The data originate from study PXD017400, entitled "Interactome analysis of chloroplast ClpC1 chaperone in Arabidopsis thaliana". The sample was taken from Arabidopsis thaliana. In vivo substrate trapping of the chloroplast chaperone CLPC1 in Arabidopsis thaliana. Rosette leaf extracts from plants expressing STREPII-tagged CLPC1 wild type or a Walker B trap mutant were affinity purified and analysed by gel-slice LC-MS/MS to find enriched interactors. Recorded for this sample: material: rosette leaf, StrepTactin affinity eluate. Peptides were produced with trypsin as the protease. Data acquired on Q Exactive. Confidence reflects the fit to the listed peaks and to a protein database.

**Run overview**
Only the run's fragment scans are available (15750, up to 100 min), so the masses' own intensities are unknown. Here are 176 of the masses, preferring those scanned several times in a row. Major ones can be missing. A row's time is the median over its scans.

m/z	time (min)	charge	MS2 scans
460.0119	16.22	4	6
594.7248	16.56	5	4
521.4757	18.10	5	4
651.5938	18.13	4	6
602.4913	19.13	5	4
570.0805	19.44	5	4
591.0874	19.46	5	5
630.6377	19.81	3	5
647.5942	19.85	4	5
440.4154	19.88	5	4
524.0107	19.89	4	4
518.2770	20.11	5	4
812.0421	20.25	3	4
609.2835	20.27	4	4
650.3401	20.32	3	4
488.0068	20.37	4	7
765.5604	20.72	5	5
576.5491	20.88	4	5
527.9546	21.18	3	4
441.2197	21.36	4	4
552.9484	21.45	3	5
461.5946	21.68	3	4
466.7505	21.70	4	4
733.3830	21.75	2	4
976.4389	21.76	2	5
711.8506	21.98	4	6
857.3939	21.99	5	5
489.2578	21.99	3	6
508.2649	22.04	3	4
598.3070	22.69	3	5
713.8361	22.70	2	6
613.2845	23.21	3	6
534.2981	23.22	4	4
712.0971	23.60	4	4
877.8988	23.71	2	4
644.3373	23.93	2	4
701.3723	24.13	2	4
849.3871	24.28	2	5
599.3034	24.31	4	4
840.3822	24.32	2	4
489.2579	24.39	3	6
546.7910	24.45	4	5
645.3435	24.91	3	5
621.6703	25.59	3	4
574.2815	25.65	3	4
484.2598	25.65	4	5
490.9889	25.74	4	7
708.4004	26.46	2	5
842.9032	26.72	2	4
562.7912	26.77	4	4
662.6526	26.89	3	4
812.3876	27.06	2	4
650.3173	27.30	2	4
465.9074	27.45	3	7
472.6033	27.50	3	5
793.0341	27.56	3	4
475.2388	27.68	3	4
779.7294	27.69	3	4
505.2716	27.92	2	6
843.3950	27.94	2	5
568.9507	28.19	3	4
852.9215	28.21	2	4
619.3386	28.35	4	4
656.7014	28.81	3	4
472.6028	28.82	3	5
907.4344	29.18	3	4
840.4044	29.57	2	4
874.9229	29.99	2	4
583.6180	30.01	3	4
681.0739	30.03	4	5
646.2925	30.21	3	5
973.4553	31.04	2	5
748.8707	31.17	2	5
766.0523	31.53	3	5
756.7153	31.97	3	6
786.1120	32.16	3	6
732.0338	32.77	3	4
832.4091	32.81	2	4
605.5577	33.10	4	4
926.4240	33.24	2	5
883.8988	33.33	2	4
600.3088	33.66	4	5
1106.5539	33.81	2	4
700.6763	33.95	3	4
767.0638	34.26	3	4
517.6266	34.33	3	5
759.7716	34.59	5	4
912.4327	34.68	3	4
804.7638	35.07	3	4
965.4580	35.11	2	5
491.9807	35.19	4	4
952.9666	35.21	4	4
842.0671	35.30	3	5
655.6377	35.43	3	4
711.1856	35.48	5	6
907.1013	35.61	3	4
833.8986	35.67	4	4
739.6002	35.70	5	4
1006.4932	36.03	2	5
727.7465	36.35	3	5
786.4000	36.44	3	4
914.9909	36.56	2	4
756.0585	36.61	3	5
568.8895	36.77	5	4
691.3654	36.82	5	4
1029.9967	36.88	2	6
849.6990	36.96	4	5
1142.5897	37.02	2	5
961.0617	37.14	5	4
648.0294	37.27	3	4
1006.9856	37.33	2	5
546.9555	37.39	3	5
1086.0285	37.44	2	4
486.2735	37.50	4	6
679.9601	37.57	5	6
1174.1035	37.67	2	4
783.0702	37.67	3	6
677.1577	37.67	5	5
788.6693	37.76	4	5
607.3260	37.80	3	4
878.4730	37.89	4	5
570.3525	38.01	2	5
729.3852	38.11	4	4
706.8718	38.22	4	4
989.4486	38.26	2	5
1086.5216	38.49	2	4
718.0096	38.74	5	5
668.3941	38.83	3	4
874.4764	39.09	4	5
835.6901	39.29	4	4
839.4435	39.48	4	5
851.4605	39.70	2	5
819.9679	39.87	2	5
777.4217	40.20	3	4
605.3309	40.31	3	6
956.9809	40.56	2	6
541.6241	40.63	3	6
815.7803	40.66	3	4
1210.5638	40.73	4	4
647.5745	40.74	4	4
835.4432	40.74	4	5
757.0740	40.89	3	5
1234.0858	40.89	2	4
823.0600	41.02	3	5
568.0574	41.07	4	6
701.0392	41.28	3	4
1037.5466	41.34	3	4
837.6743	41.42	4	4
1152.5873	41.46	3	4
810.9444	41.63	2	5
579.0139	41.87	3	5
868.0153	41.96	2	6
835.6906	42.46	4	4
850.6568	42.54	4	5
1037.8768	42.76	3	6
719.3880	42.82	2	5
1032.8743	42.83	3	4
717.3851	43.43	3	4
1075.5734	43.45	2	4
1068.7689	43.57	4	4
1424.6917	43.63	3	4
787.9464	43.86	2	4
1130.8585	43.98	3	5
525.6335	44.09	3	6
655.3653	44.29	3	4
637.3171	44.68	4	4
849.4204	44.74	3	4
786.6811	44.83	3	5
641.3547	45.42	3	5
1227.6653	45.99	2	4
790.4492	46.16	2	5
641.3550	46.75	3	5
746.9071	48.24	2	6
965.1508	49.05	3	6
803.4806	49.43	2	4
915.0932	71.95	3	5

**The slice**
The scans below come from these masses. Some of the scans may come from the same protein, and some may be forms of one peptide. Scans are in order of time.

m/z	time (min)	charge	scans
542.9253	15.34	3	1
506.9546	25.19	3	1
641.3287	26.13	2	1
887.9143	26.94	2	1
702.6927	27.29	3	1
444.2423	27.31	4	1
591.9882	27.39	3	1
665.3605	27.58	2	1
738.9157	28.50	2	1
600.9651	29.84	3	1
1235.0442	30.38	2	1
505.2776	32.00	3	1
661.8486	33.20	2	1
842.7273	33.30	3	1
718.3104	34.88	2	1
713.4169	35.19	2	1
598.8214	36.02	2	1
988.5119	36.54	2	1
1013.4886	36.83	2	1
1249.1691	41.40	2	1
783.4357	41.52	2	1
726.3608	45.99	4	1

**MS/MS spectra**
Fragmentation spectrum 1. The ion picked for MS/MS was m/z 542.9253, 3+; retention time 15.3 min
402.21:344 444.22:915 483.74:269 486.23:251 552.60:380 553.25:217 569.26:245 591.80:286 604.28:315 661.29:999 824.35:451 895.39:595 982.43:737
Fragment ions:
mz,ion
604.28,y5
661.29,y6
824.35,y7
895.39,y8
982.43,y9
402.21,b7 2+
483.74,b8 2+
Shortlist:
  HKEHISAYGEGNER - probable
Source protein: Glutamine synthetase, chloroplastic/mitochondrial (GLN2, Q43127) (or a close relative)

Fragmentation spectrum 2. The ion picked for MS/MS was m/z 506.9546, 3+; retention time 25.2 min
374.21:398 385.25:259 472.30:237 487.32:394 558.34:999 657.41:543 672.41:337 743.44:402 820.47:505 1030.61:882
Fragment ions:
mz,ion
374.21,y3
558.34,y5
657.41,y6
820.47,y7
1030.61,y9
Shortlist:
  M(+15.99)VGGKPLYVALAQR - probable
Source protein: Polyadenylate-binding protein 4 (PAB4, O22173)

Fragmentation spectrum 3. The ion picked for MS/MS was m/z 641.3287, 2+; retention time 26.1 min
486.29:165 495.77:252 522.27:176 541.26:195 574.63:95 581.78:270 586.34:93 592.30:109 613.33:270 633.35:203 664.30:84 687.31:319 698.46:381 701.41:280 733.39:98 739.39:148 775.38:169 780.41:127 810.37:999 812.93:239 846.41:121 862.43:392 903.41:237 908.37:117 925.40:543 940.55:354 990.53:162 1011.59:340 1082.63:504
Fragment ions:
mz,ion
733.39,y6
862.43,y7
990.53,y8
495.77,y8 2+
664.30,b6
925.40,b8
908.37,b8-NH3
Shortlist:
  SGFKEDFNPLK - confident
Source protein: Threonine synthase 2, chloroplastic (TS2, Q9SSP5)

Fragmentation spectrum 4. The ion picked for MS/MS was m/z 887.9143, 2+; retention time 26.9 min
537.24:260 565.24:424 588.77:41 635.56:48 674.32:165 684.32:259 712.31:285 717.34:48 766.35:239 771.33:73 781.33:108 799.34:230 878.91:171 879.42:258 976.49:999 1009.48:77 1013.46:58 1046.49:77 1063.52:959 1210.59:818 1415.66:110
Fragment ions:
mz,ion
766.35,y7
976.49,y9
1063.52,y10
1210.59,y11
674.32,y12 2+
565.24,b6
712.31,b7
799.34,b8
1009.48,b10
1046.49,y10-NH3
781.33,b8-H2O
537.24,a6
878.91,prec-H2O 2+
Shortlist:
  (-17.03)-QTGTGHFSPIGGYNAER - probable
Source protein: Glutathione gamma-glutamylcysteinyltransferase 1 (PCS1, Q9S7Z3) (or a close relative)

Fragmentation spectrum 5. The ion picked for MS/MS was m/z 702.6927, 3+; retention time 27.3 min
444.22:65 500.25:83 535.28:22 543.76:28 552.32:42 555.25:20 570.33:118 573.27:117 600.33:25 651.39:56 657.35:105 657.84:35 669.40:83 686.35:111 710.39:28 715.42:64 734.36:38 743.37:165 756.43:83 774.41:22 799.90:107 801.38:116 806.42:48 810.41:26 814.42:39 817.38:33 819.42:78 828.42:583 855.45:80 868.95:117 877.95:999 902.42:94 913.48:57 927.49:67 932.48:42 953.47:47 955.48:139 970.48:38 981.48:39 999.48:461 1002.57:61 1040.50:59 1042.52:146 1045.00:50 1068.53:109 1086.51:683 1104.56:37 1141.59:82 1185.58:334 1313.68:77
Fragment ions: -
Shortlist: none found

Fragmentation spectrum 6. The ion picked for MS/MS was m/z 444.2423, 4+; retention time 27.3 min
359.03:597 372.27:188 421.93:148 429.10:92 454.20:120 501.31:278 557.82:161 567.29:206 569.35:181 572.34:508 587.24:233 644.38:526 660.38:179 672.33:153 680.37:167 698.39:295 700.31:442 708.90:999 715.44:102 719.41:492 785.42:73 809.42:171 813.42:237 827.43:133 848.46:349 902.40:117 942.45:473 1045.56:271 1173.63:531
Fragment ions:
mz,ion
501.31,y4
572.34,y5
719.41,y6
848.46,y7
644.38,y11 2+
708.90,y12 2+
813.42,b7
785.42,a7
Shortlist:
  IDEEGRIIEFAEKPK - confident
Source protein: Glucose-1-phosphate adenylyltransferase small subunit, chloroplastic (APS1, P55228)

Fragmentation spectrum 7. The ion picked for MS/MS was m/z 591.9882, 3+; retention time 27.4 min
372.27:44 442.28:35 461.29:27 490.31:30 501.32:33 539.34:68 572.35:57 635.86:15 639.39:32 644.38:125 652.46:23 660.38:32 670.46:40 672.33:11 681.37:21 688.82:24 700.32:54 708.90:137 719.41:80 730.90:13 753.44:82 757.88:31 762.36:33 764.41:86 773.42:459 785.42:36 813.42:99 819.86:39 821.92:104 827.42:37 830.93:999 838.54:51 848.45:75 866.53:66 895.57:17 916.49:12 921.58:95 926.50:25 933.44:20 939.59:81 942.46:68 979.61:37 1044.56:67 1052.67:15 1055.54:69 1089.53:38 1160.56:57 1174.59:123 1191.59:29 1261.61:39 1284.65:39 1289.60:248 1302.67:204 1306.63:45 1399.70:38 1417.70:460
Same neutral mass as scan 6, at another charge and at about the same time. Recurring here: that scan's b7, y5, y6, y7, y11 2+ and y12 2+.
Fragment ions:
mz,ion
372.27,y3
572.35,y5
719.41,y6
848.45,y7
644.38,y11 2+
708.90,y12 2+
773.42,y13 2+
830.93,y14 2+
700.32,b6
813.42,b7
926.50,b8
1055.54,b9
635.86,y11-NH3 2+
764.41,y13-H2O 2+
821.92,y14-H2O 2+
672.33,a6
785.42,a7
Shortlist:
  IDEEGRIIEFAEKPK - confident
Source protein: Glucose-1-phosphate adenylyltransferase small subunit, chloroplastic (APS1, P55228)

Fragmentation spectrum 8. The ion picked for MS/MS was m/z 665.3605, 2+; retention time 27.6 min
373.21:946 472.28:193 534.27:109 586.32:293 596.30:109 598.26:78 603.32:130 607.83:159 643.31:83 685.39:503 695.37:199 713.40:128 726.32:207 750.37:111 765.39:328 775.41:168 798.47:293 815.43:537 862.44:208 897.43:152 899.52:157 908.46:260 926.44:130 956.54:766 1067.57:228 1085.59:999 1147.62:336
Fragment ions:
mz,ion
373.21,y3
472.28,y4
586.32,y5
685.39,y6
798.47,y7
899.52,y8
956.54,y9
1085.59,y10
1067.57,y10-H2O
Shortlist:
  MLEGTIVNVPEK - confident
Source protein: CLP protease regulatory subunit CLPX1, mitochondrial (CLPX1, Q9FK07)

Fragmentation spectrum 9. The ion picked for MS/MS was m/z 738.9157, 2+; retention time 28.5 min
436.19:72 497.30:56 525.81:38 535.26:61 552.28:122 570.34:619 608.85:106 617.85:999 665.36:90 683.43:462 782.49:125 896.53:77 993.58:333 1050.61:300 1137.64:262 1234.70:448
Fragment ions:
mz,ion
570.34,y5
683.43,y6
782.49,y7
896.53,y8
993.58,y9
497.30,y9 2+
1050.61,y10
525.81,y10 2+
1137.64,y11
1234.70,y12
617.85,y12 2+
608.85,y12-H2O 2+
552.28,internal PSGPNV
Shortlist:
  LEPSGPNVLPLNAR - confident
Source protein: Alternative NAD(P)H-ubiquinone oxidoreductase C1, chloroplastic/mitochondrial (NDC1, Q8GXR9)

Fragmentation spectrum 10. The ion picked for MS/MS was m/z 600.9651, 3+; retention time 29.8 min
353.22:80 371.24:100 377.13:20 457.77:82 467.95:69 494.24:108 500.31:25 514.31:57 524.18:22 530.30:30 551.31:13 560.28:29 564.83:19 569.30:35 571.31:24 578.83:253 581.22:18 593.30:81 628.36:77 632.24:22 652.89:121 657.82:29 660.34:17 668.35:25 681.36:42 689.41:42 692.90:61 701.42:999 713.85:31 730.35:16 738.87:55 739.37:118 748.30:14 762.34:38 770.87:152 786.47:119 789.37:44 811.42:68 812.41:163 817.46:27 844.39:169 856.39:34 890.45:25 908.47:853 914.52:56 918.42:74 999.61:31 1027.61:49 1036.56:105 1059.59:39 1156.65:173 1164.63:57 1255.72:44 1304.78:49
Fragment ions:
mz,ion
494.24,y4
593.30,y5
811.42,y7
908.47,y8
1036.56,y9
1164.63,y10
770.87,y13 2+
844.39,y14 2+
890.45,y8-H2O
738.87,y13-CH4SO 2+
762.34,y13-NH3 2+
812.41,y14-CH4SO 2+
748.30,b6-NH3
524.18,internal FDNM(+15.99)
Shortlist:
  IFDNM(+15.99)QKPAFVFDGR - confident
Source protein: UDP-glucose 6-dehydrogenase 2 (UGD2, Q9LIA8) (or a close relative)

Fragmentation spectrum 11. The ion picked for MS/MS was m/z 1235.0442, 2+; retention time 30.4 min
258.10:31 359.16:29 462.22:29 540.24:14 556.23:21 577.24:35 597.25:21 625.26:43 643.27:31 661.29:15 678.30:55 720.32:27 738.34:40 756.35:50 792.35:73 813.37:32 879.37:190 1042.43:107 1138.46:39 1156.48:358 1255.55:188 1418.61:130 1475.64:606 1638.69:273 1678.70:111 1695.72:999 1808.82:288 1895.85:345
Fragment ions:
mz,ion
462.22,y4
577.24,y5
678.30,y6
792.35,y7
879.37,y8
1042.43,y9
1156.48,y10
1255.55,y11
1418.61,y12
1475.64,y13
1638.69,y14
1695.72,y15
1808.82,y16
1895.85,y17
359.16,b4
661.29,b7
1138.46,y10-H2O
1678.70,y15-NH3
556.23,b6-H2O
643.27,b7-H2O
756.35,b8-H2O
813.37,b9-H2O
Shortlist:
  DAATNTSLGYGYVNYSNTDDAEK - confident
Source protein: Polyadenylate-binding protein 4 (PAB4, O22173)

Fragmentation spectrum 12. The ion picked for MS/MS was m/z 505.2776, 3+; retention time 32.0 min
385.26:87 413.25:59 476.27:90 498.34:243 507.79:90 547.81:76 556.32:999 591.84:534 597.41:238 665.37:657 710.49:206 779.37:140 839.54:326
Fragment ions:
mz,ion
507.79,y9 2+
556.32,y10 2+
591.84,y11 2+
665.37,y12 2+
476.27,y13 3+
547.81,y10-NH3 2+
Shortlist:
  SPFAPALAEALRDR - probable
Source protein: SUPPRESSOR-OF-WHITE-APRICOT/SURP RNA-binding domain containing protein 1 (SWAP1, O49570)

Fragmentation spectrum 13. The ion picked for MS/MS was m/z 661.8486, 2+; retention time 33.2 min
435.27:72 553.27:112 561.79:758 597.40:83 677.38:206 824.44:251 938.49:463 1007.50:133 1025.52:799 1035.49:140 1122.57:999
Fragment ions:
mz,ion
435.27,y3
677.38,y5
824.44,y6
938.49,y7
1025.52,y8
1122.57,y9
561.79,y9 2+
1035.49,b9
1007.50,y8-H2O
553.27,y9-NH3 2+
Shortlist:
  SLPSNFNQFIR - confident
Source protein: Glutathione gamma-glutamylcysteinyltransferase 1 (PCS1, Q9S7Z3)

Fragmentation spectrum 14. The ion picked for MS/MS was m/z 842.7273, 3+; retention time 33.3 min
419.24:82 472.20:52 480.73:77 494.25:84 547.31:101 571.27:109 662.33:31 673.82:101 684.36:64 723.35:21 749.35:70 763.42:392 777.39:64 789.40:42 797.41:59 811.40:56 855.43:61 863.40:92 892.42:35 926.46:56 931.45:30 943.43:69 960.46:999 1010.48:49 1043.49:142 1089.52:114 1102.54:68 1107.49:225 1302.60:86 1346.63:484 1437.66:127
Fragment ions:
mz,ion
419.24,y3
662.33,y5
863.40,y7
960.46,y8
480.73,y8 2+
1107.49,y9
1437.66,y13
571.27,b6
684.36,b7
926.46,b9
1089.52,b10
943.43,y8-NH3
1043.49,y9-CH4SO
1302.60,b13-H2O
Shortlist:
  AAAEEVLQNYSGSVM(+15.99)PNSDQPFR - confident
Source protein: Polyadenylate-binding protein RBP47B (RBP47B, Q0WW84)

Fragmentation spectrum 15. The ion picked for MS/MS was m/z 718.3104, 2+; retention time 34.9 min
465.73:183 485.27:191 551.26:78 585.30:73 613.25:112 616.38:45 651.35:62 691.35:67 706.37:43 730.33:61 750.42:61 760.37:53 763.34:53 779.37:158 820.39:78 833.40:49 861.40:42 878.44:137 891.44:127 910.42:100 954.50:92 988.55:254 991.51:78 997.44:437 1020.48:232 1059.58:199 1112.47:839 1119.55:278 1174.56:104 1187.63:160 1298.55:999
Fragment ions:
mz,ion
763.34,y5
910.42,y6
997.44,y7
1112.47,y8
1298.55,y9
Shortlist:
  HWDSFYDFYR - confident
Source protein: Uncharacterized protein (At2g23390, A0A178W2B7)

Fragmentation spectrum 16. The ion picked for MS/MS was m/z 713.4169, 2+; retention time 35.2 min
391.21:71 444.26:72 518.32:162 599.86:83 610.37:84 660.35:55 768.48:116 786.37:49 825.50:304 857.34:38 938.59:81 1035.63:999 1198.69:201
Fragment ions:
mz,ion
768.48,y7
825.50,y8
938.59,y9
1035.63,y10
518.32,y10 2+
1198.69,y11
599.86,y11 2+
391.21,b3
Shortlist:
  NIYPIGPLIVNGR - probable
Source protein: UDP-glycosyltransferase 88A1 (UGT88A1, Q9LK73)

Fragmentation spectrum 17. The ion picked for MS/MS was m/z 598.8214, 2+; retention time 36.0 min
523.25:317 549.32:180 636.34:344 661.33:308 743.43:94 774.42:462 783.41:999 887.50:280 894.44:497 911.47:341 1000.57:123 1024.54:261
Fragment ions:
mz,ion
523.25,y4
636.34,y5
783.41,y6
911.47,y7
1024.54,y8
894.44,y7-NH3
Shortlist:
  ATLQFLDNFK - confident
Source protein: T-complex protein 1 subunit zeta 2 (CCT6B, Q8L7N0)

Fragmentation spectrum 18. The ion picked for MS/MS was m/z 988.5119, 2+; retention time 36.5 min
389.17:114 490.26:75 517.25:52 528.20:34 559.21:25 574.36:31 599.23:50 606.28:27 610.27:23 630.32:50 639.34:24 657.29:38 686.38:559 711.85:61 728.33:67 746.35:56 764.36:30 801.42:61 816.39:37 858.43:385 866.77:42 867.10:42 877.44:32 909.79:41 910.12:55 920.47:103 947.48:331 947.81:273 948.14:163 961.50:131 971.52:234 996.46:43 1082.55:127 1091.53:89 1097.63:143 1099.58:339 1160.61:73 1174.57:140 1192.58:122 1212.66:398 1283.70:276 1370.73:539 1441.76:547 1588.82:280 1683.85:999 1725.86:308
Fragment ions:
mz,ion
490.26,y4
686.38,y6
801.42,y7
858.43,y8
971.52,y9
1099.58,y10
1212.66,y11
1283.70,y12
1370.73,y13
1441.76,y14
1588.82,y15
606.28,b6
764.36,b8
877.44,b9
1082.55,y10-NH3
517.25,b5-H2O
746.35,b8-H2O
Shortlist:
  ANTTFASAIQIGDPVSIDR - confident
Source protein: Threonine synthase 2, chloroplastic (TS2, Q9SSP5)

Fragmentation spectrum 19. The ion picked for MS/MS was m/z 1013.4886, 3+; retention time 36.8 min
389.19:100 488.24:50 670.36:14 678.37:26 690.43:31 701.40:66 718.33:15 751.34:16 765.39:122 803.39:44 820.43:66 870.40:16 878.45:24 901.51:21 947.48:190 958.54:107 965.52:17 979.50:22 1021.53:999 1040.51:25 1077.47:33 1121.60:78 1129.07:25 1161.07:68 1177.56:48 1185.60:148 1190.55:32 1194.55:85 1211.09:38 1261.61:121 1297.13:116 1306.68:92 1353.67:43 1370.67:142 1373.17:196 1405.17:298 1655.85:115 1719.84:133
Fragment ions:
mz,ion
678.37,y6
765.39,y7
965.52,y9
1185.60,y11
1370.67,y13
1719.84,y16
1211.09,y22 2+
1261.61,y23 2+
1297.13,y24 2+
1405.17,y26 2+
718.33,b7
701.40,y7-CH4SO
901.51,y9-CH4SO
958.54,y10-CH4SO
1121.60,y11-CH4SO
1306.68,y13-CH4SO
1353.67,y13-NH3
1655.85,y16-CH4SO
1373.17,y26-CH4SO 2+
Shortlist:
  N(+0.98)LSEATTDDELKTTFGQYGSISSAVVM(+15.99)R selected as M+1 - likely
  NLSEATTDDELKTTFGQYGSISSAVVM(+15.99)R selected as M+2 - unlikely
Either deamidation, or the instrument picked a heavier isotope.
Source protein: Polyadenylate-binding protein 4 (PAB4, O22173)

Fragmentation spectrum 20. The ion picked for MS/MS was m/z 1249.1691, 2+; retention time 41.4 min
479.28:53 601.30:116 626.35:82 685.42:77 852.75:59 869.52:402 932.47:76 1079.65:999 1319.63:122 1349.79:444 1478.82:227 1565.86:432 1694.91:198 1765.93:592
Fragment ions:
mz,ion
685.42,y7
869.52,y9
1079.65,y11
1349.79,y15
1478.82,y16
1565.86,y17
1694.91,y18
1765.93,y19
932.47,b8
1319.63,b13
601.30,b5-H2O
Shortlist:
  ELVNYLAESEGGGVPLPSGGILTPK - probable
Source protein: AT3g61540/F2A19_140 (F2A19.140, Q9M314)

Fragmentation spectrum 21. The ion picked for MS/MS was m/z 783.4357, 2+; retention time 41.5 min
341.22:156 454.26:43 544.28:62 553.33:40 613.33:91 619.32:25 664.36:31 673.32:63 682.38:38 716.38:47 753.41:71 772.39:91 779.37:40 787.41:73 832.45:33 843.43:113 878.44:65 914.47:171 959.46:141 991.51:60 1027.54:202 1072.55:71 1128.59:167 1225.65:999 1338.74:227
Fragment ions:
mz,ion
544.28,y4
673.32,y5
772.39,y6
843.43,y7
914.47,y8
1027.54,y9
1128.59,y10
1225.65,y11
613.33,y11 2+
1338.74,y12
341.22,b3
Shortlist:
  NILPTLAAVEAYYK - confident
Source protein: Pentatricopeptide repeat-containing protein At4g35850, mitochondrial (At4g35850, Q8VYR5)

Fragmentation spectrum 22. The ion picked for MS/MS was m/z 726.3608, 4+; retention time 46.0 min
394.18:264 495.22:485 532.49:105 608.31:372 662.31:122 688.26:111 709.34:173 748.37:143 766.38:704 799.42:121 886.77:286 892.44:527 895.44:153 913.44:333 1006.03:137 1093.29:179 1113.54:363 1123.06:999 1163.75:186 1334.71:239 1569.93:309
Fragment ions:
mz,ion
394.18,y3
495.22,y4
608.31,y5
766.38,y7
913.44,y8
1113.54,y10
1123.06,y19 2+
892.44,y23 3+
895.44,b15 2+
748.37,y7-H2O
1006.03,y17-H2O 2+
Shortlist:
  NLDDTVTDEKLRELFAEFGTITSC(+57.02)K - probable
Source protein: Polyadenylate-binding protein 4 (PAB4, O22173)

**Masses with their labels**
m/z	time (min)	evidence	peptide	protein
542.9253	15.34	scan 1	HKEHISAYGEGNER	GLN2 (or a close relative)
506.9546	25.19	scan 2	M(+15.99)VGGKPLYVALAQR	PAB4
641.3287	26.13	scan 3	SGFKEDFNPLK	TS2
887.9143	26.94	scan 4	(-17.03)-QTGTGHFSPIGGYNAER	PCS1 (or a close relative)
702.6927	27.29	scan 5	no label	-
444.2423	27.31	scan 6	IDEEGRIIEFAEKPK	APS1
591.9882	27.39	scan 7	IDEEGRIIEFAEKPK	APS1
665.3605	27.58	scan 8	MLEGTIVNVPEK	CLPX1
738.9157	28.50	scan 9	LEPSGPNVLPLNAR	NDC1
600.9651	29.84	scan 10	IFDNM(+15.99)QKPAFVFDGR	UGD2 (or a close relative)
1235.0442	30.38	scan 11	DAATNTSLGYGYVNYSNTDDAEK	PAB4
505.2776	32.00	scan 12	SPFAPALAEALRDR	SWAP1
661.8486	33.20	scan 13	SLPSNFNQFIR	PCS1
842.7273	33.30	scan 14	AAAEEVLQNYSGSVM(+15.99)PNSDQPFR	RBP47B
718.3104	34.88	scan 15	HWDSFYDFYR	Uncharacterized protein (A0A178W2B7)
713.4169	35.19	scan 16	NIYPIGPLIVNGR	UGT88A1
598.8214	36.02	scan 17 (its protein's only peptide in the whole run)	ATLQFLDNFK	CCT6B (rests on one peptide)
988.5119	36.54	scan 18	ANTTFASAIQIGDPVSIDR	TS2
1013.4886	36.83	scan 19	N(+0.98)LSEATTDDELKTTFGQYGSISSAVVM(+15.99)R selected as M+1 (uncertain)	PAB4
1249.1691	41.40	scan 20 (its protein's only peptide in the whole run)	ELVNYLAESEGGGVPLPSGGILTPK	F2A19.140 (rests on one peptide)
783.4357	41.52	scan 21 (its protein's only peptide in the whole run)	NILPTLAAVEAYYK	At4g35850 (rests on one peptide)
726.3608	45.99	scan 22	NLDDTVTDEKLRELFAEFGTITSC(+57.02)K	PAB4

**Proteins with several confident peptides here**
- Scans 2, 11, 19 and 22: 4 peptides of Polyadenylate-binding protein 4 (PAB4, O22173). These scans cover residues 80-102, 231-258, 334-358 and 392-405 of its 662 residues.
- Scans 3 and 18: 2 peptides of Threonine synthase 2, chloroplastic (TS2, Q9SSP5). These scans cover residues 370-399 of its 516 residues.
- Scans 4 and 13: 2 peptides of Glutathione gamma-glutamylcysteinyltransferase 1 (PCS1, Q9S7Z3). These scans cover residues 157-173 and 269-279 of its 485 residues. 1 of the peptides could also come from a close relative.